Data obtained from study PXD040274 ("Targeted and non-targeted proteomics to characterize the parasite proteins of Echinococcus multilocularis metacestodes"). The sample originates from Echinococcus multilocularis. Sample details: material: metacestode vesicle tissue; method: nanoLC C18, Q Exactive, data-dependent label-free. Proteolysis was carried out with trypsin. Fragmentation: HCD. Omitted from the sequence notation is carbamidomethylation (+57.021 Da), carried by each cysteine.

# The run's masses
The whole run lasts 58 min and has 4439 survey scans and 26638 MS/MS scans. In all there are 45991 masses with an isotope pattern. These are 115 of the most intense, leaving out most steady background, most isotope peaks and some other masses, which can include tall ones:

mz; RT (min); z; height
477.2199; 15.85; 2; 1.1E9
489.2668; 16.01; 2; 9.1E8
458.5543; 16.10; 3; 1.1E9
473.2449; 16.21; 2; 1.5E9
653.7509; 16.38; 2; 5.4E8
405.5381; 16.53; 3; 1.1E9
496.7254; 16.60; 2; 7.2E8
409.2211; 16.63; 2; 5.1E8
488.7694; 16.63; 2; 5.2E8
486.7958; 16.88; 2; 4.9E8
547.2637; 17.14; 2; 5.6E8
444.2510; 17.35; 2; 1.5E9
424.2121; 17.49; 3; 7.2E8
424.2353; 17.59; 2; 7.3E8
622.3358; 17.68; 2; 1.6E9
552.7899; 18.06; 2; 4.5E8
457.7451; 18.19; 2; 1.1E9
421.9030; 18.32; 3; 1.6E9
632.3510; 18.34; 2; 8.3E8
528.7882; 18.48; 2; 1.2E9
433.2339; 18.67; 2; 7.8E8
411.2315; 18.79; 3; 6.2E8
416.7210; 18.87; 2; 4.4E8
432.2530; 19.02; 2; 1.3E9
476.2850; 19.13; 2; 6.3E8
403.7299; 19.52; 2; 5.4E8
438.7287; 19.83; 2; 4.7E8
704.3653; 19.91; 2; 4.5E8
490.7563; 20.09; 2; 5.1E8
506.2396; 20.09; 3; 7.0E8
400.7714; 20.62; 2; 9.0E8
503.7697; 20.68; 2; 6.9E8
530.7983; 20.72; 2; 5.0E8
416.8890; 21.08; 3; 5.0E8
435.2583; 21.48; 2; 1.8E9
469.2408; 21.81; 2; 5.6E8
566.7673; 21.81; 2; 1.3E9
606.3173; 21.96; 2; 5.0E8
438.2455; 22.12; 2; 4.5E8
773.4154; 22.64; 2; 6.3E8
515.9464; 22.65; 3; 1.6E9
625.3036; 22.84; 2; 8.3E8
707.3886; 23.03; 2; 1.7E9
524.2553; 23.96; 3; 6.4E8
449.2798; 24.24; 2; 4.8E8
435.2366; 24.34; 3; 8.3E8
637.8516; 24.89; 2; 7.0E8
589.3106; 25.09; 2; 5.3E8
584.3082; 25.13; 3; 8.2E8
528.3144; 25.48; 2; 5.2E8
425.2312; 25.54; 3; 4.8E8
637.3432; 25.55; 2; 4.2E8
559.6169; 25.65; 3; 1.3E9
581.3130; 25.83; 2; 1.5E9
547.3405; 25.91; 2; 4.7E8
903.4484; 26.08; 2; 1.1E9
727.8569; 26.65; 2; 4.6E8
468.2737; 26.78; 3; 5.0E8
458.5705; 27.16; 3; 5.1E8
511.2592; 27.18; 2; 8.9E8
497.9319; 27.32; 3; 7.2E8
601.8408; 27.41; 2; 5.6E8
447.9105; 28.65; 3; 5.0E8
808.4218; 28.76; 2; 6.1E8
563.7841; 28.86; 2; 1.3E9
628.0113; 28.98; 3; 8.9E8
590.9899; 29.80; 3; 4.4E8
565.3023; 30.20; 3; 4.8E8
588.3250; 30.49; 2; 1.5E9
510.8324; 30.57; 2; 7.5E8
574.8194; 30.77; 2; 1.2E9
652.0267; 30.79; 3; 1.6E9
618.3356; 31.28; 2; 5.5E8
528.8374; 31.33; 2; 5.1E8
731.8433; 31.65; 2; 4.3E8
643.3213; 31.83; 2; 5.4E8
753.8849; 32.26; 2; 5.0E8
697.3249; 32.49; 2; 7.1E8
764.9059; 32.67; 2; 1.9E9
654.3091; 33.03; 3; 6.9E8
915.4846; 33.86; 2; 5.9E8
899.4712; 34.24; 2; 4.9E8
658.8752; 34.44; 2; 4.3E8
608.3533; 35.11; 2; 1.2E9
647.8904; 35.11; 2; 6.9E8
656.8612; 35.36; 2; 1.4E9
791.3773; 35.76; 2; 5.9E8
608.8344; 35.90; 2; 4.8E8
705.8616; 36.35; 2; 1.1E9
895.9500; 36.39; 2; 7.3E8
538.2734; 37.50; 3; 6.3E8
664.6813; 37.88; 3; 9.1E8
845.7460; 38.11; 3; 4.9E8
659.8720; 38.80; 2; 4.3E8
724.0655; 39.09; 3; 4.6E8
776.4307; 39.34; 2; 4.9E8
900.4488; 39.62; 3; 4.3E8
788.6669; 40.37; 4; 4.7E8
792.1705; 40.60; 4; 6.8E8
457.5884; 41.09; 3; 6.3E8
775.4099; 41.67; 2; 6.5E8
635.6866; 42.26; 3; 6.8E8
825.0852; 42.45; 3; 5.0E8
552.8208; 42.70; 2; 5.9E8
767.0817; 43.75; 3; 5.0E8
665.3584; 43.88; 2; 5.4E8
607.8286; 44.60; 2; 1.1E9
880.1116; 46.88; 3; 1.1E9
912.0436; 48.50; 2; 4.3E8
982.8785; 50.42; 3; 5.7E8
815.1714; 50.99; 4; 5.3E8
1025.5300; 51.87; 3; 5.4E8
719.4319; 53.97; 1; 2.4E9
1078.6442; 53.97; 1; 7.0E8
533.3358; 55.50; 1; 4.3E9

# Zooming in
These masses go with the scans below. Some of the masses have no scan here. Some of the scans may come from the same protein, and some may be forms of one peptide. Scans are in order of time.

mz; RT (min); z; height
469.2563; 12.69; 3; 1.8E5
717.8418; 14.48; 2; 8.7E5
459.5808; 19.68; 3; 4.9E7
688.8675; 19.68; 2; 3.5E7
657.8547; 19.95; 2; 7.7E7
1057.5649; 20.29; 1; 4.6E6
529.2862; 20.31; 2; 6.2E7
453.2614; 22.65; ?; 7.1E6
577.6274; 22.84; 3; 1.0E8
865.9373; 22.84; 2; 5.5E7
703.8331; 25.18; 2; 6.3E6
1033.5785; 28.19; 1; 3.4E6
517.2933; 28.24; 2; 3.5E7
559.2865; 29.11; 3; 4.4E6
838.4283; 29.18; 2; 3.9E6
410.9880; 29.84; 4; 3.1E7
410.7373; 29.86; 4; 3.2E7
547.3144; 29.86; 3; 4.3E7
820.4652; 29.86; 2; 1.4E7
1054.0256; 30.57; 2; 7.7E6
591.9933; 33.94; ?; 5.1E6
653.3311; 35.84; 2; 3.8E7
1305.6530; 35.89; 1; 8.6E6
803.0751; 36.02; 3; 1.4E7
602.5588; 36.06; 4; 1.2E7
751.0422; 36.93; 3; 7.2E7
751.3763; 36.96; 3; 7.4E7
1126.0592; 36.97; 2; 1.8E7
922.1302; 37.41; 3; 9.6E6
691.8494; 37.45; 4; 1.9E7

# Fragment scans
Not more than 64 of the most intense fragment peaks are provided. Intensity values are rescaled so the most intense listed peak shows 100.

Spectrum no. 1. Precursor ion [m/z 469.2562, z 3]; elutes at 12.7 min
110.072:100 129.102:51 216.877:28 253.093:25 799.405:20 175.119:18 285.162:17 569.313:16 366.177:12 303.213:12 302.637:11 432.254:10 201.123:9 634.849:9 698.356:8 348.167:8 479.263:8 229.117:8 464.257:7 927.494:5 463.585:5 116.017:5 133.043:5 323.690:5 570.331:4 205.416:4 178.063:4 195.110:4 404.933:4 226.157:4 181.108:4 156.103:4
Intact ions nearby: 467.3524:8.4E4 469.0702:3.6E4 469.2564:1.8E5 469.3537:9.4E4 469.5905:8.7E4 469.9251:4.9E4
Peak assignments: 175.12 -> y1 +R; 303.21 -> y2 +K; 432.25 -> y3 +E; 569.31 -> y4 +H; 285.16 -> y4²⁺; 698.36 -> y5 +E; 799.41 -> y6 +T; 927.49 -> y7 +K; 464.26 -> y7²⁺; 634.85 -> y10²⁺ +DLL; 253.09 -> b2 +HD; 366.18 -> b3 +L; 479.26 -> b4 +L; 348.17 -> b3-H2O; 463.59 -> precursor-NH3³⁺; 201.12 -> internal DL-CO; 229.12 -> internal DL; 110.07 -> H immonium
Hits:
1) HDLLKTEHEKR | 0.99

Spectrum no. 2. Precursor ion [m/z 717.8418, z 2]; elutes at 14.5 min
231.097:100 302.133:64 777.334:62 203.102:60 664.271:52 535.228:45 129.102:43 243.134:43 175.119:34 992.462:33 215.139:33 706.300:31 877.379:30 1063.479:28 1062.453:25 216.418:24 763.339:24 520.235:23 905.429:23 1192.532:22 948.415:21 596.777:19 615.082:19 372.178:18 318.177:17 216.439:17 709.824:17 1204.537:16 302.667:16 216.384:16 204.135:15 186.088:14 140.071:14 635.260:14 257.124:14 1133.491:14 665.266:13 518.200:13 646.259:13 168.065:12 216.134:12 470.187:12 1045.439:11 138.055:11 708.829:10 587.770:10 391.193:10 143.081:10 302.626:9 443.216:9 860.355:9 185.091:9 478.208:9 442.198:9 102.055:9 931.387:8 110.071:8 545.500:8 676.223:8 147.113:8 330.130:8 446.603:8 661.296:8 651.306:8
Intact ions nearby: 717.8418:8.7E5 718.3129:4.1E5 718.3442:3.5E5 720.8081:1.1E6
Peak assignments: 175.12 -> y1 +R; 391.19 -> y3 +SE; 520.24 -> y4 +E; 635.26 -> y5 +D; 706.30 -> y6 +A; 777.33 -> y7 +A; 905.43 -> y8 +K; 992.46 -> y9 +S; 1192.53 -> y11 +EA; 596.78 -> y11²⁺; 661.30 -> y12²⁺ +E; 243.13 -> b2 +LE; 372.18 -> b3 +E; 443.22 -> b4 +A; 587.77 -> y11-H2O²⁺; 215.14 -> a2; 708.83 -> precursor-H2O²⁺; 330.13 -> internal EEA; 102.06 -> E immonium
Hits:
1) LEEASKAADESER | 0.99
Likely co-fragmented peptide: TEAANANVEGCNGK (2+, m/z 717.82): 147.11 -> y1; 204.14 -> y2; 231.10 -> b2; 302.13 -> b3; 318.18 -> y3; 478.21 -> y4; 535.23 -> y5; 664.27 -> y6; 763.34 -> y7; 877.38 -> y8; 948.42 -> y9; 1133.49 -> y11; 1204.54 -> y12

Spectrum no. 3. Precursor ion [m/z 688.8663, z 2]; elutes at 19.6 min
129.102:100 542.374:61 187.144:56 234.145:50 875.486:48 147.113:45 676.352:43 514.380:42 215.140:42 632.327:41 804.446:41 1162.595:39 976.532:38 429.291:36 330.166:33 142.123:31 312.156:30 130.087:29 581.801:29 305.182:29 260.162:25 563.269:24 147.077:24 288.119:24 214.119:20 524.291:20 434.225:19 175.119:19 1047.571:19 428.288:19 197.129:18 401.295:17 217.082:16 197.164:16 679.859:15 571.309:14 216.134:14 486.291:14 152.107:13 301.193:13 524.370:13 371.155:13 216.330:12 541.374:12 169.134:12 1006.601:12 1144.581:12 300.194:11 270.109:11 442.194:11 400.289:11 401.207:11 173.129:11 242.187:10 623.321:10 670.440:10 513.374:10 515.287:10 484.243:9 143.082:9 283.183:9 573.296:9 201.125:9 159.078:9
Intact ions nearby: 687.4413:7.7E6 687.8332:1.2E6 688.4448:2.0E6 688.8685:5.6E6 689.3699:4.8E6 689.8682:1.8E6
Peak assignments: 147.11 -> y1 +K; 234.15 -> y2 +S; 305.18 -> y3 +A; 434.23 -> y4 +E; 563.27 -> y5 +E; 676.35 -> y6 +L; 804.45 -> y7 +K; 875.49 -> y8 +A; 976.53 -> y9 +T; 1047.57 -> y10 +A; 524.29 -> y10²⁺; 1162.60 -> y11 +D; 581.80 -> y11²⁺; 632.33 -> y12²⁺ +T; 215.14 -> b2 +LT; 330.17 -> b3 +D; 401.21 -> b4 +A; 129.10 -> y1-H2O; 130.09 -> y1-NH3; 216.13 -> y2-H2O; 515.29 -> y10-H2O²⁺; 1144.58 -> y11-H2O; 623.32 -> y12-H2O²⁺; 197.13 -> b2-H2O; 312.16 -> b3-H2O; 484.24 -> b5-H2O; 187.14 -> a2; 679.86 -> precursor-H2O²⁺; 159.08 -> internal AS; 217.08 -> internal TD; 242.19 -> internal KL; 270.11 -> internal TDA-H2O; 288.12 -> internal TDA
Hits:
1) LTDATAKLEEASK | 0.99

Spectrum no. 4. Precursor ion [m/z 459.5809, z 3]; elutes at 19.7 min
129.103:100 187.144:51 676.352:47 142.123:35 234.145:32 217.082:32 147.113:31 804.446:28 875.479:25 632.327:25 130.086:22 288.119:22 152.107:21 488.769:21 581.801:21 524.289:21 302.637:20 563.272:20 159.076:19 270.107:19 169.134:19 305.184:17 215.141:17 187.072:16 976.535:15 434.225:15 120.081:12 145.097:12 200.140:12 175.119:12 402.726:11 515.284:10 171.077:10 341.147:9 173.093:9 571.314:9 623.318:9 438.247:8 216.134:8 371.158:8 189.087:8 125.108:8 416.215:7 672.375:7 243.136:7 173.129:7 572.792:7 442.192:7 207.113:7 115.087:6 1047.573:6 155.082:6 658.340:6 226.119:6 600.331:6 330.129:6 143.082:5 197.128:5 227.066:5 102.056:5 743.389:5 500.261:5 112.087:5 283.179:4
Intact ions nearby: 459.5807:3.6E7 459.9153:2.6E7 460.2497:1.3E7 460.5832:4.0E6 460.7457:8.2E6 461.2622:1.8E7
Same neutral mass as scan 3, at another charge and at about the same time. The peaks in common include that scan's y6, y7, y8, y9, y10, y10²⁺, y11²⁺ and y12²⁺.
Peak assignments: 147.11 -> y1 +K; 234.15 -> y2 +S; 305.18 -> y3 +A; 434.23 -> y4 +E; 563.27 -> y5 +E; 676.35 -> y6 +L; 804.45 -> y7 +K; 402.73 -> y7²⁺; 875.48 -> y8 +A; 438.25 -> y8²⁺; 976.54 -> y9 +T; 488.77 -> y9²⁺; 1047.57 -> y10 +A; 524.29 -> y10²⁺; 581.80 -> y11²⁺ +D; 632.33 -> y12²⁺ +T; 215.14 -> b2 +LT; 129.10 -> y1-H2O; 130.09 -> y1-NH3; 216.13 -> y2-H2O; 416.22 -> y4-H2O; 658.34 -> y6-H2O; 515.28 -> y10-H2O²⁺; 572.79 -> y11-H2O²⁺; 623.32 -> y12-H2O²⁺; 197.13 -> b2-H2O; 187.14 -> a2; 145.10 -> internal AT-CO; 155.08 -> internal AT-H2O; 159.08 -> internal AS; 173.09 -> internal AT; 187.07 -> internal DA; 189.09 -> internal TD-CO; 200.14 -> internal AK; 217.08 -> internal TD; 243.14 -> internal LE; 270.11 -> internal TDA-H2O; 288.12 -> internal TDA; 330.13 -> internal EEA; 102.06 -> E immonium
Hits:
1) LTDATAKLEEASK | 0.99

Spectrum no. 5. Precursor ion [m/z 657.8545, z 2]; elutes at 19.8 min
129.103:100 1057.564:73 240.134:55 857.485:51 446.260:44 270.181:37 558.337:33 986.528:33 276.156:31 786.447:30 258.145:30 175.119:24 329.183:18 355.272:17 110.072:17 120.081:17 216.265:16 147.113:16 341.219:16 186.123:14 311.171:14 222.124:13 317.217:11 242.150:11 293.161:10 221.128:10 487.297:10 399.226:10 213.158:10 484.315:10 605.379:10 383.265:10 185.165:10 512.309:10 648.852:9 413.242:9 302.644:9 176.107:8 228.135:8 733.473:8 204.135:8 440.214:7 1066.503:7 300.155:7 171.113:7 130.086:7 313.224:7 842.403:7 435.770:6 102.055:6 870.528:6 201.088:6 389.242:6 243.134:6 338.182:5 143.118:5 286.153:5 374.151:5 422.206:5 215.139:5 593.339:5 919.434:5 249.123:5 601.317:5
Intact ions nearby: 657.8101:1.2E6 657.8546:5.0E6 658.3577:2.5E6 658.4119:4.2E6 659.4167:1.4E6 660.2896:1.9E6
Peak assignments: 175.12 -> y1 +R; 487.30 -> y4 +ALQ; 558.34 -> y5 +A; 786.45 -> y7 +EV; 857.49 -> y8 +A; 986.53 -> y9 +E; 1057.56 -> y10 +A; 593.34 -> y11²⁺ +K; 258.15 -> b2 +EK; 329.18 -> b3 +A; 286.15 -> y2-NH3; 240.13 -> b2-H2O; 311.17 -> b3-H2O; 440.21 -> b4-H2O; 102.06 -> a1; 648.85 -> precursor-H2O²⁺; 242.15 -> internal VAA; 300.16 -> internal AEV
Hits:
1) EKAEAEVAALQR | 0.99

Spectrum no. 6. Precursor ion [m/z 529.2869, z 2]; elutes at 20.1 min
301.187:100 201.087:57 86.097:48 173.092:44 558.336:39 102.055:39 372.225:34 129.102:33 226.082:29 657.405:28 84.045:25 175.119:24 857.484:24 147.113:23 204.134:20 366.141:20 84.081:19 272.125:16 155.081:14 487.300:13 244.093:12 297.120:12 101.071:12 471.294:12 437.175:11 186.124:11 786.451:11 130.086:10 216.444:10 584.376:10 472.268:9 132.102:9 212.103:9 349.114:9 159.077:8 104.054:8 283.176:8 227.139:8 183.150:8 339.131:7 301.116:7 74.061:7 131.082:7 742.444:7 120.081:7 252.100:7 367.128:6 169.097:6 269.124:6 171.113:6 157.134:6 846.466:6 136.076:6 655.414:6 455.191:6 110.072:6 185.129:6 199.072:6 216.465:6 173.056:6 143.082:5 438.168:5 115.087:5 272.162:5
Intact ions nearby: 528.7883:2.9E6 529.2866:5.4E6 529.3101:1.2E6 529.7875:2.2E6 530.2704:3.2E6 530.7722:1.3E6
Relative to scan 5, the neutral mass is about 257.14 Da lighter. Recurring here: scan 5's y1, y4, y5, y7 and y8.
Peak assignments: 175.12 -> y1 +R; 487.30 -> y4 +ALQ; 558.34 -> y5 +A; 657.41 -> y6 +V; 786.45 -> y7 +E; 857.48 -> y8 +A; 201.09 -> b2 +AE; 272.13 -> b3 +A; 173.09 -> a2; 84.05 -> E-H2O immonium; 86.10 -> L/I immonium; 101.07 -> Q immonium; 102.06 -> E immonium
Hits:
1) AEAEVAALQR | 0.95
Likely co-fragmented peptide: ENASAIVAPGK (2+, m/z 528.79): 147.11 -> y1; 204.13 -> y2; 244.09 -> b2; 301.19 -> y3; 372.23 -> y4; 471.29 -> y5; 584.38 -> y6; 655.41 -> y7; 742.44 -> y8

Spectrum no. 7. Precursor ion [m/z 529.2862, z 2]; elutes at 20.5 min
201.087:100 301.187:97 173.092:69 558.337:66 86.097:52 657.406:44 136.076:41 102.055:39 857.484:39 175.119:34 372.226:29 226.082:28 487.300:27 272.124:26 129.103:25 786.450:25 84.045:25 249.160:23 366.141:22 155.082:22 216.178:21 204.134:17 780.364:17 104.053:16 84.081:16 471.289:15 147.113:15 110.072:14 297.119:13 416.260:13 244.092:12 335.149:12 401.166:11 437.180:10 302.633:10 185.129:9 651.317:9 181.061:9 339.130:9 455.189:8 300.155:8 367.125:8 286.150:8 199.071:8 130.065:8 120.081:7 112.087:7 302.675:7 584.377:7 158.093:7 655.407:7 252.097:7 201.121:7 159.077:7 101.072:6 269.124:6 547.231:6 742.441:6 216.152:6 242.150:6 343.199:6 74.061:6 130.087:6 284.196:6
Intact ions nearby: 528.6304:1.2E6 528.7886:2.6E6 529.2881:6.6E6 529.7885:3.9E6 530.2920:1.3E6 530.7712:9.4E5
Same precursor as scan 6 and at about the same time. Shared peaks include scan 6's b2, b3, y1, y4, y5, y6, y7 and y8.
Peak assignments: 175.12 -> y1 +R; 416.26 -> y3 +LQ; 487.30 -> y4 +A; 558.34 -> y5 +A; 657.41 -> y6 +V; 786.45 -> y7 +E; 857.48 -> y8 +A; 201.09 -> b2 +AE; 272.12 -> b3 +A; 401.17 -> b4 +E; 158.09 -> y1-NH3; 286.15 -> y2-NH3; 173.09 -> a2; 185.13 -> internal AL; 242.15 -> internal LQ; 300.16 -> internal AEV; 84.05 -> E-H2O immonium; 86.10 -> L/I immonium; 101.07 -> Q immonium; 102.06 -> E immonium; 112.09 -> R-NH3 immonium
Hits:
1) AEAEVAALQR | 0.99

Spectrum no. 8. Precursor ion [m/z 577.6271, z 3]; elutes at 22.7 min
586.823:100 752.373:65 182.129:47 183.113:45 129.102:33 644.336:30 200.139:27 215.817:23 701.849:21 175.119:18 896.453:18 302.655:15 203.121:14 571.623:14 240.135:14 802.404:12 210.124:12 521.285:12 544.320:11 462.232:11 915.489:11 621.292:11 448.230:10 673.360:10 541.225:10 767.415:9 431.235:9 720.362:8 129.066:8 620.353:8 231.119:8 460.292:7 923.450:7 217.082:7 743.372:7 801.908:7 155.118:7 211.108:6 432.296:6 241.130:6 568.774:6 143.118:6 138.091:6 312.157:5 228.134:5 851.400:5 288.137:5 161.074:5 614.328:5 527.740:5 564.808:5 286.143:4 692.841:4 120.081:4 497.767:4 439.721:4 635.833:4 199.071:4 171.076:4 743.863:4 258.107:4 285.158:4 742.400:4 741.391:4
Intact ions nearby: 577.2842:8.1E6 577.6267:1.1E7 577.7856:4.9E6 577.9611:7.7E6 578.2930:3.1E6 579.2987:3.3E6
Peak assignments: 175.12 -> y1 +R; 431.24 -> y3 +QQ; 544.32 -> y4 +L; 673.36 -> y5 +E; 802.40 -> y6 +E; 915.49 -> y7 +I; 586.82 -> y9²⁺ +TR; 644.34 -> y10²⁺ +D; 701.85 -> y11²⁺ +D; 752.37 -> y12²⁺ +T; 801.91 -> y13²⁺ +V; 228.13 -> b2 +QV; 692.84 -> y11-H2O²⁺; 743.37 -> y12-H2O²⁺; 743.86 -> y12-NH3²⁺; 210.12 -> b2-H2O; 211.11 -> b2-NH3; 312.16 -> b3-NH3; 541.23 -> b5-H2O; 200.14 -> a2; 571.62 -> precursor-H2O³⁺; 199.07 -> internal TD-H2O; 217.08 -> internal TD
Hits:
1) QVTDDTRIEELQQR | 0.99

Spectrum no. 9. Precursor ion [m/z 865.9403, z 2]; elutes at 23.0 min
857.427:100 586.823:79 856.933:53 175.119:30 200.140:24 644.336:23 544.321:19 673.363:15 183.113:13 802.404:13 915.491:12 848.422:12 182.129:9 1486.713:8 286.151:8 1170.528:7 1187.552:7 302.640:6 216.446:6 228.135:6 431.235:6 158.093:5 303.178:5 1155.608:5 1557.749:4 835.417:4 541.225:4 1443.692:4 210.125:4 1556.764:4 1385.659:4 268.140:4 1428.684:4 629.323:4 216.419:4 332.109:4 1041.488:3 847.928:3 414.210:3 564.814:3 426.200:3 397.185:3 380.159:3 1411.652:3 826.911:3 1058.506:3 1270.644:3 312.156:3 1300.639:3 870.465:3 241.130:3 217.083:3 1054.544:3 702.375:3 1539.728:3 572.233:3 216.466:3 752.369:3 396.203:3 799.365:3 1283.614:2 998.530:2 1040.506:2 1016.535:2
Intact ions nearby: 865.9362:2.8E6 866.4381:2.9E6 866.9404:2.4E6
The same neutral mass as scan 8, at another charge and at about the same time. The peaks in common include scan 8's y3, y4, y5, y6, y7, y9²⁺, y10²⁺ and y12²⁺.
Peak assignments: 175.12 -> y1 +R; 303.18 -> y2 +Q; 431.24 -> y3 +Q; 544.32 -> y4 +L; 673.36 -> y5 +E; 802.40 -> y6 +E; 915.49 -> y7 +I; 586.82 -> y9²⁺ +TR; 644.34 -> y10²⁺ +D; 752.37 -> y12²⁺ +TD; 228.14 -> b2 +QV; 1058.51 -> b9; 1187.55 -> b10 +E; 1300.64 -> b11 +L; 1428.68 -> b12 +Q; 1556.76 -> b13 +Q; 158.09 -> y1-NH3; 286.15 -> y2-NH3; 414.21 -> y3-NH3; 1155.61 -> y9-NH3; 1270.64 -> y10-NH3; 1385.66 -> y11-NH3; 1486.71 -> y12-NH3; 210.13 -> b2-H2O; 312.16 -> b3-NH3; 426.20 -> b4-H2O; 541.23 -> b5-H2O; 799.37 -> b7-NH3; 1040.51 -> b9-H2O; 1041.49 -> b9-NH3; 1170.53 -> b10-NH3; 1283.61 -> b11-NH3; 1539.73 -> b13-NH3; 200.14 -> a2; 856.93 -> precursor-H2O²⁺; 857.43 -> precursor-NH3²⁺; 217.08 -> internal TD; 332.11 -> internal TDD
Hits:
1) QVTDDTRIEELQQR | 0.98

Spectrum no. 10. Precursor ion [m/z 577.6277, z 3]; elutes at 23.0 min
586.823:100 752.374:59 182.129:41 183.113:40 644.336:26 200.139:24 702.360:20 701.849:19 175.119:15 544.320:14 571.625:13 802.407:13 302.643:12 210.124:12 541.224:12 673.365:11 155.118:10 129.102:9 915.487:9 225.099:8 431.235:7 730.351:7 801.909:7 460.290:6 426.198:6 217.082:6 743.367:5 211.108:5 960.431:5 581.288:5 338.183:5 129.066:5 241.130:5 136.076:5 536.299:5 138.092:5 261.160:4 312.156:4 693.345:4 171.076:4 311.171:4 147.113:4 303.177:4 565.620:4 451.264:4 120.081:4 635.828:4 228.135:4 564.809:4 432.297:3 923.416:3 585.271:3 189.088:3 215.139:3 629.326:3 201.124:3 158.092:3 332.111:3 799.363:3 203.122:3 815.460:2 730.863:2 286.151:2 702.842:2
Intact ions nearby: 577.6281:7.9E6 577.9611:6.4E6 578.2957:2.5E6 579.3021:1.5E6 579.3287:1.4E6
Same precursor as scan 8 and at about the same time. Recurring here: that scan's y5, y6, y7, y9²⁺, y10²⁺, y11²⁺, y12²⁺ and y13²⁺.
Peak assignments: 175.12 -> y1 +R; 303.18 -> y2 +Q; 431.24 -> y3 +Q; 544.32 -> y4 +L; 673.37 -> y5 +E; 802.41 -> y6 +E; 915.49 -> y7 +I; 536.30 -> y8²⁺ +R; 586.82 -> y9²⁺ +T; 644.34 -> y10²⁺ +D; 701.85 -> y11²⁺ +D; 752.37 -> y12²⁺ +T; 801.91 -> y13²⁺ +V; 228.14 -> b2 +QV; 158.09 -> y1-NH3; 286.15 -> y2-NH3; 635.83 -> y10-NH3²⁺; 743.37 -> y12-H2O²⁺; 210.12 -> b2-H2O; 211.11 -> b2-NH3; 311.17 -> b3-H2O; 312.16 -> b3-NH3; 426.20 -> b4-H2O; 541.22 -> b5-H2O; 799.36 -> b7-NH3; 585.27 -> b10-H2O²⁺; 200.14 -> a2; 571.63 -> precursor-H2O³⁺; 183.11 -> internal VT-H2O; 189.09 -> internal TD-CO; 201.12 -> internal VT; 217.08 -> internal TD; 332.11 -> internal TDD
Hits:
1) QVTDDTRIEELQQR | 0.99

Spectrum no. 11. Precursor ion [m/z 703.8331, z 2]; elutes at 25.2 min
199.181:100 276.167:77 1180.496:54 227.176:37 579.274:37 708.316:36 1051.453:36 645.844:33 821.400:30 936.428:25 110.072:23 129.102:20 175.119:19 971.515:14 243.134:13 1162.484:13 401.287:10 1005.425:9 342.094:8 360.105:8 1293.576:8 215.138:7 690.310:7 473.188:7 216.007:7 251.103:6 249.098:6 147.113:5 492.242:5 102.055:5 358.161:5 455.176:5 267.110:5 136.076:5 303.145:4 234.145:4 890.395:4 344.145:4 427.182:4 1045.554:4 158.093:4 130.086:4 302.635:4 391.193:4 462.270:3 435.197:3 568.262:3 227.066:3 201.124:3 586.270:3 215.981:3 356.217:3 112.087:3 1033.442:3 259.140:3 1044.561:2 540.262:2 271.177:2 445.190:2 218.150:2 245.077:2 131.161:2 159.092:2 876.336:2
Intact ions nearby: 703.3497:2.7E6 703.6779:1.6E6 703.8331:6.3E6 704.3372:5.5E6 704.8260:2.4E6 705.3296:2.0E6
Peak assignments: 175.12 -> y1 +R; 276.17 -> y2 +T; 391.19 -> y3 +D; 492.24 -> y4 +T; 579.27 -> y5 +S; 708.32 -> y6 +E; 821.40 -> y7 +L; 936.43 -> y8 +D; 1051.45 -> y9 +D; 1180.50 -> y10 +E; 1293.58 -> y11 +L; 227.18 -> b2 +LL; 356.22 -> b3 +E; 586.27 -> b5 +DD; 158.09 -> y1-NH3; 259.14 -> y2-NH3; 690.31 -> y6-H2O; 1033.44 -> y9-H2O; 1162.48 -> y10-H2O; 568.26 -> b5-H2O; 199.18 -> a2; 215.14 -> internal LE-CO; 227.07 -> internal ED-H2O; 243.13 -> internal LE; 245.08 -> internal ED; 342.09 -> internal EDD-H2O; 344.15 -> internal DDL; 358.16 -> internal LED; 360.11 -> internal EDD; 445.19 -> internal DLES; 473.19 -> internal LEDD; 102.06 -> E immonium; 112.09 -> R-NH3 immonium
Hits:
1) LLEDDLESTDTR | 0.99

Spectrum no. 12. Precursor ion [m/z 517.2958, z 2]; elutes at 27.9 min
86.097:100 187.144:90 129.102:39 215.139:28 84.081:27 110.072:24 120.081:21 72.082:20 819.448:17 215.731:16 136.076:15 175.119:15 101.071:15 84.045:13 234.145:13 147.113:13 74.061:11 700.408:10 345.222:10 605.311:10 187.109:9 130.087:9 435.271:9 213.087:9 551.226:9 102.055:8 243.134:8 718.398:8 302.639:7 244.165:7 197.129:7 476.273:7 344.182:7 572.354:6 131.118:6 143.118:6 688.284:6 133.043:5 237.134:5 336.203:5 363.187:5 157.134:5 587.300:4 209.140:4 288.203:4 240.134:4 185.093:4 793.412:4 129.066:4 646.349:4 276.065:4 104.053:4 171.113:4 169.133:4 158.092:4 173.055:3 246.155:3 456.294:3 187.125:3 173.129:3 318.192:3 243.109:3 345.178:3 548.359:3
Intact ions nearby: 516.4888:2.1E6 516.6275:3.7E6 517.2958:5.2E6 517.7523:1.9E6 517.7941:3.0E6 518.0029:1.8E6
Peak assignments: 147.11 -> y1 +K; 234.15 -> y2 +S; 363.19 -> y3 +E; 476.27 -> y4 +L; 605.31 -> y5 +E; 718.40 -> y6 +L; 819.45 -> y7 +T; 215.14 -> b2 +TL; 129.10 -> y1-H2O; 130.09 -> y1-NH3; 345.18 -> y3-H2O; 587.30 -> y5-H2O; 197.13 -> b2-H2O; 74.06 -> a1; 187.14 -> a2; 243.13 -> internal LE; 344.18 -> internal TLE; 84.05 -> E-H2O immonium; 84.08 -> K-NH3 immonium; 86.10 -> L/I immonium; 102.06 -> E immonium
Hits:
1) TLTLELESK | 0.90

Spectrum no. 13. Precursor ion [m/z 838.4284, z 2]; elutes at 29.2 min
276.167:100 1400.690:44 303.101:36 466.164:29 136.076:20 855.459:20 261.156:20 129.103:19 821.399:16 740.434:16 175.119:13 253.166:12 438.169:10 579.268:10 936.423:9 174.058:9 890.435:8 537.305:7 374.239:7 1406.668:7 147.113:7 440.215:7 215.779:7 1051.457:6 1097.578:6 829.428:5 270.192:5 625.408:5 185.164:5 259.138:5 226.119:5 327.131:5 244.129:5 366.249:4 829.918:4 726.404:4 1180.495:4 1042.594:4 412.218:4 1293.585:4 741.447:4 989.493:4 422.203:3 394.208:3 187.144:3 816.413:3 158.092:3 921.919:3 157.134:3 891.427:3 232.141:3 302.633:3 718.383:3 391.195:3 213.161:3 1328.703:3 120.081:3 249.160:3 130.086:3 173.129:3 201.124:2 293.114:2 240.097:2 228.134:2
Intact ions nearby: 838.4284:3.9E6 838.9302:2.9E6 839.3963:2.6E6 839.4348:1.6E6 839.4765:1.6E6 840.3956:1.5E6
Compared with scan 11, the neutral mass is about 269.19 Da heavier. Recurring here: scan 11's y2, y3, y5, y7, y8, y9, y10 and y11. Shifted by that mass: scan 11's b3 to 625.41 (b5 here), b5 to 855.46 (b7 here).
Peak assignments: 175.12 -> y1 +R; 276.17 -> y2 +T; 391.20 -> y3 +D; 579.27 -> y5 +ST; 821.40 -> y7 +LE; 936.42 -> y8 +D; 1051.46 -> y9 +D; 1180.50 -> y10 +E; 1293.59 -> y11 +L; 1406.67 -> y12 +L; 270.19 -> b2 +IR; 625.41 -> b5 +LLE; 740.43 -> b6 +D; 855.46 -> b7 +D; 1097.58 -> b9 +LE; 1400.69 -> b12 +STD; 158.09 -> y1-NH3; 259.14 -> y2-NH3; 253.17 -> b2-NH3; 366.25 -> b3-NH3; 829.43 -> precursor-H2O²⁺; 829.92 -> precursor-NH3²⁺
Hits:
1) IRLLEDDLESTDTR | 0.99

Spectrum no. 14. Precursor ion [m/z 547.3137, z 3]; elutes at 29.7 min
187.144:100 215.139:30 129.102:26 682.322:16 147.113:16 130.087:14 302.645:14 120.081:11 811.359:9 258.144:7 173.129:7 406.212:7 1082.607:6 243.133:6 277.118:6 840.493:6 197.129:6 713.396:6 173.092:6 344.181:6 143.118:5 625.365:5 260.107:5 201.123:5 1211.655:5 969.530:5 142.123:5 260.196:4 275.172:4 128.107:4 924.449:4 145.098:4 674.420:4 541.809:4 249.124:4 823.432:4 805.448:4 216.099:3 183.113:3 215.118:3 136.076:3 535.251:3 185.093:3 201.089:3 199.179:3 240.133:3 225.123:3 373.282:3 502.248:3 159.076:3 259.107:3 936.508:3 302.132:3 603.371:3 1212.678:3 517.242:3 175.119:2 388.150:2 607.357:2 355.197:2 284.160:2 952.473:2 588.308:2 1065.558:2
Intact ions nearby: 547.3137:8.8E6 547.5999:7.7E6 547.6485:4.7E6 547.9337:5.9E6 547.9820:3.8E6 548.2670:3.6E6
Relative to scan 12, the neutral mass is about 606.34 Da heavier. Shared peaks include scan 12's b2 and y1. Moved by the same mass: that scan's y2 to 840.49 (y7 here), y3 to 969.53 (y8 here), y4 to 1082.61 (y9 here), y5 to 1211.66 (y10 here).
Peak assignments: 147.11 -> y1 +K; 260.20 -> y2 +L; 373.28 -> y3 +L; 187.14 -> y3²⁺; 625.37 -> y5 +HD; 840.49 -> y7 +SK; 969.53 -> y8 +E; 1082.61 -> y9 +L; 541.81 -> y9²⁺; 1211.66 -> y10 +E; 713.40 -> y12²⁺ +TL; 215.14 -> b2 +TL; 129.10 -> y1-H2O; 130.09 -> y1-NH3; 607.36 -> y5-H2O; 197.13 -> b2-H2O; 225.12 -> internal LE-H2O; 243.13 -> internal LE; 344.18 -> internal TLE
Hits:
1) TLTLELESKHDLLK | 0.99
Likely co-fragmented peptide: VTTAESQLEFEMQK (3+, m/z 547.60): 201.12 -> b2; 275.17 -> y2; 406.21 -> y3; 502.25 -> b5; 535.25 -> y4; 682.32 -> y5; 811.36 -> y6; 924.45 -> y7

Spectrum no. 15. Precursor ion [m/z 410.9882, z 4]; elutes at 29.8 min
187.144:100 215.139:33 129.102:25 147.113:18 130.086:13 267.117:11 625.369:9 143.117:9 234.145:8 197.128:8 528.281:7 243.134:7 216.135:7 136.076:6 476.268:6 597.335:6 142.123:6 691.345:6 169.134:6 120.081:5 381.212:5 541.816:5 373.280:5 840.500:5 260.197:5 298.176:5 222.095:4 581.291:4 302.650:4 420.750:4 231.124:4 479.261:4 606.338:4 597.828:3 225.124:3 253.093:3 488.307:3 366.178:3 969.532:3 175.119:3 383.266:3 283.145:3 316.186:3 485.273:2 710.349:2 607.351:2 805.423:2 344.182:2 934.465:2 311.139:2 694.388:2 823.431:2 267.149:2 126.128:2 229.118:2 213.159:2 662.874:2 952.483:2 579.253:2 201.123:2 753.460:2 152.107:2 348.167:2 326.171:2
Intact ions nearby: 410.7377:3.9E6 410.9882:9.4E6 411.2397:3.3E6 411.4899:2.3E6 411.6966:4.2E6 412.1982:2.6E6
Peak assignments: 147.11 -> y1 +K; 260.20 -> y2 +L; 373.28 -> y3 +L; 187.14 -> y3²⁺; 488.31 -> y4 +D; 625.37 -> y5 +H; 753.46 -> y6 +K; 840.50 -> y7 +S; 420.75 -> y7²⁺; 969.53 -> y8 +E; 485.27 -> y8²⁺; 541.82 -> y9²⁺ +L; 606.34 -> y10²⁺ +E; 662.87 -> y11²⁺ +L; 215.14 -> b2 +TL; 316.19 -> b3 +T; 129.10 -> y1-H2O; 130.09 -> y1-NH3; 607.35 -> y5-H2O; 476.27 -> y8-H2O²⁺; 597.34 -> y10-H2O²⁺; 597.83 -> y10-NH3²⁺; 197.13 -> b2-H2O; 298.18 -> b3-H2O; 201.12 -> internal DL-CO; 216.14 -> internal SK; 225.12 -> internal LE-H2O; 229.12 -> internal DL; 243.13 -> internal LE; 253.09 -> internal HD; 326.17 -> internal TLE-H2O; 344.18 -> internal TLE; 366.18 -> internal HDL; 479.26 -> internal HDLL
Hits:
1) TLTLELESKHDLLK isolated at M+1 | 0.99

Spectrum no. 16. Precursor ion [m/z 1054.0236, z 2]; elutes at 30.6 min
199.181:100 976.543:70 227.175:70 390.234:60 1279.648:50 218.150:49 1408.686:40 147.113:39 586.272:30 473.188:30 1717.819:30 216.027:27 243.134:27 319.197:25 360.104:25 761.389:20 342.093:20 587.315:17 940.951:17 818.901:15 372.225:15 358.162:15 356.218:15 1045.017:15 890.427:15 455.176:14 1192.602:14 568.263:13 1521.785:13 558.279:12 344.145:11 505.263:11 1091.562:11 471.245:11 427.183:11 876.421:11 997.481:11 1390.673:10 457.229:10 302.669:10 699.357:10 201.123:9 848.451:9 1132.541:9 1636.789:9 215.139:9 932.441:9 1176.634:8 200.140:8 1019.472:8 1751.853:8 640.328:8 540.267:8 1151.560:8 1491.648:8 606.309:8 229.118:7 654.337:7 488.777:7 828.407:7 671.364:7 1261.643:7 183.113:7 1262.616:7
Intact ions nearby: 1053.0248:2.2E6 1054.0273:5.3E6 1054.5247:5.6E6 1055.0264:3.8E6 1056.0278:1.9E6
Relative to scan 11, this peptide measures about 700.38 Da heavier. Recurring here: that scan's b2, b3 and b5. Moved by the same mass: that scan's y2 to 976.54 (y9 here), y3 to 1091.56 (y10 here), y4 to 1192.60 (y11 here), y5 to 1279.65 (y12 here), y6 to 1408.69 (y13 here).
Peak assignments: 147.11 -> y1 +K; 218.15 -> y2 +A; 319.20 -> y3 +T; 390.23 -> y4 +A; 505.26 -> y5 +D; 606.31 -> y6 +T; 976.54 -> y9 +TRL; 488.78 -> y9²⁺; 1091.56 -> y10 +D; 1192.60 -> y11 +T; 1279.65 -> y12 +S; 640.33 -> y12²⁺; 1408.69 -> y13 +E; 1521.79 -> y14 +L; 761.39 -> y14²⁺; 1636.79 -> y15 +D; 818.90 -> y15²⁺; 1751.85 -> y16 +D; 876.42 -> y16²⁺; 940.95 -> y17²⁺ +E; 997.48 -> y18²⁺ +L; 227.18 -> b2 +LL; 356.22 -> b3 +E; 471.25 -> b4 +D; 586.27 -> b5 +D; 699.36 -> b6 +L; 828.41 -> b7 +E; 1717.82 -> b15; 200.14 -> y2-H2O; 201.12 -> y2-NH3; 372.23 -> y4-H2O; 1261.64 -> y12-H2O; 1262.62 -> y12-NH3; 1390.67 -> y13-H2O; 932.44 -> y17-NH3²⁺; 568.26 -> b5-H2O; 199.18 -> a2; 558.28 -> a5; 671.36 -> a6; 1045.02 -> precursor-H2O²⁺; 215.14 -> internal LT; 229.12 -> internal DL; 243.13 -> internal LE; 342.09 -> internal EDD-H2O; 344.15 -> internal DDL; 358.16 -> internal LED; 360.10 -> internal EDD; 473.19 -> internal LEDD
Hits:
1) LLEDDLESTDTRLTDATAK | 0.99

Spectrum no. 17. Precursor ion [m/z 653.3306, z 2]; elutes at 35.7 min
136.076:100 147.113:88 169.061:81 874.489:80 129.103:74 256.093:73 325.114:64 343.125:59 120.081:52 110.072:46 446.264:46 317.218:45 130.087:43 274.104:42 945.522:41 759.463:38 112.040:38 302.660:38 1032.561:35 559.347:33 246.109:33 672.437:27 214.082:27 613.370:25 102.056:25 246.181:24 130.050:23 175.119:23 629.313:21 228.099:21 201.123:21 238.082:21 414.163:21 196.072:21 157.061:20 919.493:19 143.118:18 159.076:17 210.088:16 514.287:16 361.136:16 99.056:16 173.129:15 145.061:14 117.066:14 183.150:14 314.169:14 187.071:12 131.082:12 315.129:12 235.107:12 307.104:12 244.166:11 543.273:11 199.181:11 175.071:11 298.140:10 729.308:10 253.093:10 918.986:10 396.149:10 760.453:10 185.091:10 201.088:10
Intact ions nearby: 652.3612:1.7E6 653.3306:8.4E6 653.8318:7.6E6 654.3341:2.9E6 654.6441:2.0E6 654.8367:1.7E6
Peak assignments: 147.11 -> y1 +K; 246.18 -> y2 +V; 317.22 -> y3 +A; 446.26 -> y4 +E; 559.35 -> y5 +L; 759.46 -> y7 +SL; 874.49 -> y8 +D; 945.52 -> y9 +A; 1032.56 -> y10 +S; 130.05 -> b1 +[Acetyl]-S; 187.07 -> b2 +G; 274.10 -> b3 +S; 361.14 -> b4 +S; 129.10 -> y1-H2O; 130.09 -> y1-NH3; 169.06 -> b2-H2O; 256.09 -> b3-H2O; 343.13 -> b4-H2O; 414.16 -> b5-H2O; 729.31 -> b8-H2O; 102.06 -> a1; 159.08 -> a2; 246.11 -> a3; 117.07 -> internal GS-CO; 145.06 -> internal GS; 157.06 -> internal SS-H2O; 173.13 -> internal SL-CO; 175.07 -> internal SS; 201.09 -> internal EA; 201.12 -> internal SL; 314.17 -> internal LEA
Hits:
1) [Acetyl]-SGSSADSLLEAVK | 0.99

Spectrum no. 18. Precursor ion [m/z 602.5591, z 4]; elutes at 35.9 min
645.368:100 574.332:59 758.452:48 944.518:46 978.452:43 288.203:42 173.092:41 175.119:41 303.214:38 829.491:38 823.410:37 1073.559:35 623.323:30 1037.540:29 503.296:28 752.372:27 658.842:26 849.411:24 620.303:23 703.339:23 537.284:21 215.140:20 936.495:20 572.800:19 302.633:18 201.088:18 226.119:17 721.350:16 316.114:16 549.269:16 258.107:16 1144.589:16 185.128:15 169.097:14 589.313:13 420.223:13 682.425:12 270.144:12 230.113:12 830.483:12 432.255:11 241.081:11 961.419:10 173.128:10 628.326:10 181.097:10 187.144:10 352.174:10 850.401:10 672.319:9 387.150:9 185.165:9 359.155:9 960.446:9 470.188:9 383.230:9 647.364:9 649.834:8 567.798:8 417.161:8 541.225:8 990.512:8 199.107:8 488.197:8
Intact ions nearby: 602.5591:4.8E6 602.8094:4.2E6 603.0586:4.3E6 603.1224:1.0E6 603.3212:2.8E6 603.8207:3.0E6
Peak assignments: 175.12 -> y1 +R; 303.21 -> y2 +K; 432.26 -> y3 +E; 503.30 -> y4 +A; 574.33 -> y5 +A; 645.37 -> y6 +A; 758.45 -> y7 +L; 829.49 -> y8 +A; 944.52 -> y9 +D; 1073.56 -> y10 +E; 537.28 -> y10²⁺; 1144.59 -> y11 +A; 572.80 -> y11²⁺; 623.32 -> y12²⁺ +T; 658.84 -> y13²⁺ +A; 420.22 -> b3 +KYQ; 549.27 -> b4 +E; 620.30 -> b5 +A; 721.35 -> b6 +T; 849.41 -> b7 +Q; 978.45 -> b8 +E; 649.83 -> y13-H2O²⁺; 703.34 -> b6-H2O; 352.17 -> b6-H2O²⁺; 960.45 -> b8-H2O; 961.42 -> b8-NH3; 173.09 -> internal AT; 185.13 -> internal LA; 201.09 -> internal EA; 230.11 -> internal TQ; 258.11 -> internal QE; 316.11 -> internal AED; 359.16 -> internal TQE; 387.15 -> internal AEDA; 417.16 -> internal TAED
Hits:
1) KYQEATQELATAEDALAAAEKR | 0.99
Likely co-fragmented peptide: APTLAYWDIR (2+, m/z 603.32): 169.10 -> b2; 270.14 -> b3; 288.20 -> y2; 383.23 -> b4; 589.31 -> y4; 752.37 -> y5; 823.41 -> y6; 936.50 -> y7; 1037.54 -> y8

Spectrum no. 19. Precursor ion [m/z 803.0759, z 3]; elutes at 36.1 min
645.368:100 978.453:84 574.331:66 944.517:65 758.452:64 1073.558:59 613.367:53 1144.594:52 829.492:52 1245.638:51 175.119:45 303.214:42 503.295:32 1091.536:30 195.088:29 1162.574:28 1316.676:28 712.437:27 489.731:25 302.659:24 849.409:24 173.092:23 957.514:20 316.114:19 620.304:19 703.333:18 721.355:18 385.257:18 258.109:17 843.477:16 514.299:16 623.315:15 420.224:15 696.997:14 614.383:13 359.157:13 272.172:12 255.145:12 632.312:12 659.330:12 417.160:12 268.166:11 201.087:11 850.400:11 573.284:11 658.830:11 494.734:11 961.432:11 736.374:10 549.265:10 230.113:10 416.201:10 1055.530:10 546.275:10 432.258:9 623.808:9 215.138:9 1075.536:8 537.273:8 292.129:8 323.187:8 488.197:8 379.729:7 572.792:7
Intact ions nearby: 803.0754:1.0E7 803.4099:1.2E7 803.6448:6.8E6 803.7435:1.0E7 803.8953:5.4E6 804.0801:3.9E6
Same neutral mass as scan 18, at another charge and at about the same time. Recurring here: that scan's y4, y5, y6, y7, y8, y9, y10 and y11.
Peak assignments: 175.12 -> y1 +R; 303.21 -> y2 +K; 432.26 -> y3 +E; 503.30 -> y4 +A; 574.33 -> y5 +A; 645.37 -> y6 +A; 323.19 -> y6²⁺; 758.45 -> y7 +L; 379.73 -> y7²⁺; 829.49 -> y8 +A; 944.52 -> y9 +D; 1073.56 -> y10 +E; 1144.59 -> y11 +A; 1245.64 -> y12 +T; 1316.68 -> y13 +A; 420.22 -> b3 +KYQ; 549.27 -> b4 +E; 620.30 -> b5 +A; 721.36 -> b6 +T; 849.41 -> b7 +Q; 978.45 -> b8 +E; 489.73 -> b8²⁺; 1091.54 -> b9 +L; 546.28 -> b9²⁺; 1162.57 -> b10 +A; 632.31 -> b11²⁺ +T; 416.20 -> b7-H2O²⁺; 961.43 -> b8-NH3; 658.83 -> b12-H2O²⁺; 173.09 -> internal AT; 201.09 -> internal EA; 230.11 -> internal TQ; 258.11 -> internal QE; 292.13 -> internal YQ; 316.11 -> internal AED; 359.16 -> internal TQE; 417.16 -> internal TAED; 659.33 -> b12-H2O²⁺ M+1
Hits:
1) KYQEATQELATAEDALAAAEKR | 0.99

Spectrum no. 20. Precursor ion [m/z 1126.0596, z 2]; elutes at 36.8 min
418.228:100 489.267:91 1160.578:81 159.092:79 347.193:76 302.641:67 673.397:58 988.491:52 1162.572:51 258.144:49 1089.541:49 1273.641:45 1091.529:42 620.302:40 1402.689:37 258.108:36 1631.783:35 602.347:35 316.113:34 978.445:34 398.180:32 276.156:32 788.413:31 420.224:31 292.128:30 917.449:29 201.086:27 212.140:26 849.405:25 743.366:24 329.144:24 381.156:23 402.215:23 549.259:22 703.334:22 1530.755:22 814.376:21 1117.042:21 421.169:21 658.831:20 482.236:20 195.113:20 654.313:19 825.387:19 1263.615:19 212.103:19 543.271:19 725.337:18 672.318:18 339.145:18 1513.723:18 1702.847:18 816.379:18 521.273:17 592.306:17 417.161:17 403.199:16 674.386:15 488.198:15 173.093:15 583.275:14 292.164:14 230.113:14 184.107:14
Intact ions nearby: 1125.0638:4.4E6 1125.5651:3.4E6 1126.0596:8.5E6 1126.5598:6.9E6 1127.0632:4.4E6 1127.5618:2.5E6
Relative to scan 19, the neutral mass is about 156.10 Da lighter. Recurring here: that scan's b3, b4, b5, b7, b8, b9 and b10. Moved by the same mass: scan 19's y3 to 276.16 (y2 here), y4 to 347.19 (y3 here), y5 to 418.23 (y4 here), y6 to 489.27 (y5 here), y7 to 602.35 (y6 here).
Peak assignments: 276.16 -> y2 +EK; 347.19 -> y3 +A; 418.23 -> y4 +A; 489.27 -> y5 +A; 602.35 -> y6 +L; 673.40 -> y7 +A; 788.41 -> y8 +D; 917.45 -> y9 +E; 988.49 -> y10 +A; 1089.54 -> y11 +T; 1160.58 -> y12 +A; 1273.64 -> y13 +L; 1402.69 -> y14 +E; 1530.76 -> y15 +Q; 1631.78 -> y16 +T; 1702.85 -> y17 +A; 292.16 -> b2 +KY; 420.22 -> b3 +Q; 549.26 -> b4 +E; 620.30 -> b5 +A; 849.41 -> b7 +TQ; 978.45 -> b8 +E; 1091.53 -> b9 +L; 1162.57 -> b10 +A; 1263.62 -> b11 +T; 825.39 -> b15²⁺; 258.14 -> y2-H2O; 1513.72 -> y15-NH3; 402.22 -> b3-H2O; 403.20 -> b3-NH3; 703.33 -> b6-H2O; 658.83 -> b12-H2O²⁺; 816.38 -> b15-H2O²⁺; 521.27 -> a4; 592.31 -> a5; 1117.04 -> precursor-H2O²⁺; 173.09 -> internal AT; 201.09 -> internal EA; 212.10 -> internal TQ-H2O; 230.11 -> internal TQ; 258.11 -> internal QE; 292.13 -> internal YQ; 316.11 -> internal AED; 329.14 -> internal QEA; 417.16 -> internal TAED; 421.17 -> internal YQE
Hits:
1) KYQEATQELATAEDALAAAEK | 0.99

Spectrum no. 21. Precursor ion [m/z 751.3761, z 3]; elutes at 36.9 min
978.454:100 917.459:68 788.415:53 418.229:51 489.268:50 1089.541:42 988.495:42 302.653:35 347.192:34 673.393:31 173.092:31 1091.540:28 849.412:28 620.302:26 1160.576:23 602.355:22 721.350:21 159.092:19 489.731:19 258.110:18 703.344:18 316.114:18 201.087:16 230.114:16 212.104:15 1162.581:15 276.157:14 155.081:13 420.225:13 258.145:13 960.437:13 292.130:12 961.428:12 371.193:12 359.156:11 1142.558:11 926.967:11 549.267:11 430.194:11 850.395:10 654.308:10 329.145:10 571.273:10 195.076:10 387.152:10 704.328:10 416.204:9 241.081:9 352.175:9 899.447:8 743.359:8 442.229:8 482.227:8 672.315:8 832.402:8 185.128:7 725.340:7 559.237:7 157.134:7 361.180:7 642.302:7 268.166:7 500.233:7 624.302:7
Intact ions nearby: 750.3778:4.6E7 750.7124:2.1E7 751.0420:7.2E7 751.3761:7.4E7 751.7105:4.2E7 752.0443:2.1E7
Peak assignments: 276.16 -> y2 +EK; 347.19 -> y3 +A; 418.23 -> y4 +A; 489.27 -> y5 +A; 602.36 -> y6 +L; 673.39 -> y7 +A; 788.42 -> y8 +D; 917.46 -> y9 +E; 988.50 -> y10 +A; 1089.54 -> y11 +T; 1160.58 -> y12 +A; 420.23 -> b3 +KYQ; 549.27 -> b4 +E; 620.30 -> b5 +A; 721.35 -> b6 +T; 361.18 -> b6²⁺; 849.41 -> b7 +Q; 978.45 -> b8 +E; 489.73 -> b8²⁺; 1091.54 -> b9 +L; 1162.58 -> b10 +A; 258.15 -> y2-H2O; 899.45 -> y9-H2O; 1142.56 -> y12-H2O; 703.34 -> b6-H2O; 704.33 -> b6-NH3; 352.18 -> b6-H2O²⁺; 416.20 -> b7-H2O²⁺; 960.44 -> b8-H2O; 961.43 -> b8-NH3; 155.08 -> internal AT-H2O; 157.13 -> internal LA-CO; 173.09 -> internal AT; 185.13 -> internal LA; 201.09 -> internal EA; 212.10 -> internal TQ-H2O; 230.11 -> internal TQ; 258.11 -> internal QE; 292.13 -> internal YQ; 316.11 -> internal AED; 329.15 -> internal QEA; 359.16 -> internal TQE; 371.19 -> internal QEL; 387.15 -> internal AEDA; 430.19 -> internal QEAT; 442.23 -> internal QELA
Hits:
1) KYQEATQELATAEDALAAAEK isolated at M+1 | 0.99

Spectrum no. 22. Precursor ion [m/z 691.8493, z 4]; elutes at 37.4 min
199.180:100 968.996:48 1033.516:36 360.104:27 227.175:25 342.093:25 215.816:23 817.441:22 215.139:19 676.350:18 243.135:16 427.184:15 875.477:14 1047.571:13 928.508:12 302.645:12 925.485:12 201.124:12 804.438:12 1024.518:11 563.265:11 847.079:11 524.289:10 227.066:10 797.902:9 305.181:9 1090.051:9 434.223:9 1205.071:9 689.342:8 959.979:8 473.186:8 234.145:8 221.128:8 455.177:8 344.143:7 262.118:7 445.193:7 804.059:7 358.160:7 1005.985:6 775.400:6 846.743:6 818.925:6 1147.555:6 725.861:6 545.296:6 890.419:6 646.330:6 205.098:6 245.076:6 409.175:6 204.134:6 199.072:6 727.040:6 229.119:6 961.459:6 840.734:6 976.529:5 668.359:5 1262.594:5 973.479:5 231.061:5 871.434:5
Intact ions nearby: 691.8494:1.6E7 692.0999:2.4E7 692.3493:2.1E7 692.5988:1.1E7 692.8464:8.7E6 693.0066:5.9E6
Against scan 16, this peptide measures about 657.34 Da heavier. Shared peaks include scan 16's b2. Moved by the same mass, divided by the ion's charge: scan 16's y1 to 804.44 (y7 here), y2 to 875.48 (y8 here), y3 to 976.53 (y9 here), y4 to 1047.57 (y10 here), y9²⁺ to 817.44 (y15²⁺ here).
Peak assignments: 234.15 -> y2 +SK; 305.18 -> y3 +A; 434.22 -> y4 +E; 563.27 -> y5 +E; 676.35 -> y6 +L; 804.44 -> y7 +K; 875.48 -> y8 +A; 976.53 -> y9 +T; 1047.57 -> y10 +A; 524.29 -> y10²⁺; 817.44 -> y15²⁺; 545.30 -> y15³⁺; 925.49 -> y17²⁺ +TD; 969.00 -> y18²⁺ +S; 646.33 -> y18³⁺; 1033.52 -> y19²⁺ +E; 689.34 -> y19³⁺; 1090.05 -> y20²⁺ +L; 727.04 -> y20³⁺; 1147.56 -> y21²⁺ +D; 1205.07 -> y22²⁺ +D; 846.74 -> y23³⁺ +E; 227.18 -> b2 +LL; 959.98 -> y18-H2O²⁺; 1024.52 -> y19-H2O²⁺; 199.18 -> a2; 201.12 -> internal DL-CO; 215.14 -> internal LT; 227.07 -> internal ED-H2O; 229.12 -> internal DL; 231.06 -> internal DD; 243.14 -> internal LE; 245.08 -> internal ED; 342.09 -> internal EDD-H2O; 344.14 -> internal DDL; 358.16 -> internal LED; 360.10 -> internal EDD; 445.19 -> internal DLES; 473.19 -> internal LEDD; 847.08 -> y23³⁺ M+1
Hits:
1) LLEDDLESTDTRLTDATAKLEEASK | 0.99

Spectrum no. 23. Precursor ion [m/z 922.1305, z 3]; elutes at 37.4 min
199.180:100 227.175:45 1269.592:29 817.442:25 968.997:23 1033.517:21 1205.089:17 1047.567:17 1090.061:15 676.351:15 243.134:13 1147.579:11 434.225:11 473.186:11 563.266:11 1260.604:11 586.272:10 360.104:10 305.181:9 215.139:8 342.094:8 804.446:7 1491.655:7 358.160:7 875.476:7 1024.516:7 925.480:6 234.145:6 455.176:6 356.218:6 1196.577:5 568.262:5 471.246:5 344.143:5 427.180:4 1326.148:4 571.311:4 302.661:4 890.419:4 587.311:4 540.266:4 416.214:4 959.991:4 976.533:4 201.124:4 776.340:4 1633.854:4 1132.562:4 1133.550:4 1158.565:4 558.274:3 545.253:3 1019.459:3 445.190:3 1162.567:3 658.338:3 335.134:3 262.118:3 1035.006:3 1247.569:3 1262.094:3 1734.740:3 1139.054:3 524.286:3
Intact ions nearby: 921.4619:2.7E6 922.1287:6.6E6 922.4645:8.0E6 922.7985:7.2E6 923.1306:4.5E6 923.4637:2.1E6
Same neutral mass as scan 22, at another charge and at about the same time. Recurring here: scan 22's y10²⁺, y15²⁺, y17²⁺, y18²⁺, y19²⁺, y20²⁺, y21²⁺ and y22²⁺.
Peak assignments: 234.15 -> y2 +SK; 305.18 -> y3 +A; 434.23 -> y4 +E; 563.27 -> y5 +E; 676.35 -> y6 +L; 804.45 -> y7 +K; 875.48 -> y8 +A; 976.53 -> y9 +T; 1047.57 -> y10 +A; 524.29 -> y10²⁺; 817.44 -> y15²⁺; 925.48 -> y17²⁺ +TD; 969.00 -> y18²⁺ +S; 1033.52 -> y19²⁺ +E; 1090.06 -> y20²⁺ +L; 1147.58 -> y21²⁺ +D; 1205.09 -> y22²⁺ +D; 1326.15 -> y24²⁺ +LE; 227.18 -> b2 +LL; 356.22 -> b3 +E; 471.25 -> b4 +D; 586.27 -> b5 +D; 416.21 -> y4-H2O; 545.25 -> y5-H2O; 658.34 -> y6-H2O; 959.99 -> y18-H2O²⁺; 1024.52 -> y19-H2O²⁺; 1139.05 -> y21-NH3²⁺; 1196.58 -> y22-NH3²⁺; 1260.60 -> y23-H2O²⁺; 568.26 -> b5-H2O; 199.18 -> a2; 558.27 -> a5; 215.14 -> internal LT; 243.13 -> internal LE; 342.09 -> internal EDD-H2O; 344.14 -> internal DDL; 358.16 -> internal LED; 360.10 -> internal EDD; 445.19 -> internal DLES; 473.19 -> internal LEDD
Hits:
1) LLEDDLESTDTRLTDATAKLEEASK | 0.99

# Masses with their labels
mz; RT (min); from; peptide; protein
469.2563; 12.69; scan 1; HDLLKTEHEKR; tpm2
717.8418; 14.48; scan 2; LEEASKAADESER; tpm2
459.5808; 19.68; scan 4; LTDATAKLEEASK; tpm2
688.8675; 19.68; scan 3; LTDATAKLEEASK; tpm2
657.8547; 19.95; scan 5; EKAEAEVAALQR; tpm2
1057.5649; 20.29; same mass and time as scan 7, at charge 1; AEAEVAALQR; tpm2
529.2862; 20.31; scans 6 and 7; AEAEVAALQR; tpm2
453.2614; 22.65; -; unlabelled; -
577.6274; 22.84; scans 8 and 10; QVTDDTRIEELQQR; tpm2
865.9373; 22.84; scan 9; QVTDDTRIEELQQR; tpm2
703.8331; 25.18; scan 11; LLEDDLESTDTR; tpm2
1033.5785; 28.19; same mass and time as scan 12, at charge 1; TLTLELESK; tpm2
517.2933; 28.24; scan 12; TLTLELESK; tpm2
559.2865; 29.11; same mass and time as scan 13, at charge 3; IRLLEDDLESTDTR; tpm2
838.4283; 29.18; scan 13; IRLLEDDLESTDTR; tpm2
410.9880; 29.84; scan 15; TLTLELESKHDLLK isolated at M+1; tpm2
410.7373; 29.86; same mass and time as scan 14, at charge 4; TLTLELESKHDLLK; tpm2
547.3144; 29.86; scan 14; TLTLELESKHDLLK; tpm2
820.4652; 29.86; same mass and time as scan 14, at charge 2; TLTLELESKHDLLK; tpm2
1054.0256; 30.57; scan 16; LLEDDLESTDTRLTDATAK; tpm2
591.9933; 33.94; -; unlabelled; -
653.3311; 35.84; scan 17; [Acetyl]-SGSSADSLLEAVK; tpm2
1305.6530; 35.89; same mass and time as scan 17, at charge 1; [Acetyl]-SGSSADSLLEAVK; tpm2
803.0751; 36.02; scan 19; KYQEATQELATAEDALAAAEKR; tpm2
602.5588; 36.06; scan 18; KYQEATQELATAEDALAAAEKR; tpm2
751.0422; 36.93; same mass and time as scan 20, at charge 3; KYQEATQELATAEDALAAAEK; tpm2
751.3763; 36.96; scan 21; KYQEATQELATAEDALAAAEK isolated at M+1; tpm2
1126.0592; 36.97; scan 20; KYQEATQELATAEDALAAAEK; tpm2
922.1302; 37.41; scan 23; LLEDDLESTDTRLTDATAKLEEASK; tpm2
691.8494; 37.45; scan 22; LLEDDLESTDTRLTDATAKLEEASK; tpm2

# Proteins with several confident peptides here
- Scans 1, 2, 3, 4, 5, 6, 7, 8, 9, 10, 11, 12, 13, 14, 15, 16, 17, 18, 19, 20, 21, 22 and 23: 15 peptides of Tropomyosin 2 (tpm2, B8ZWJ6). These scans cover residues 2-14, 26-57, 59-92, 101-114 and 128-149 of its 251 residues.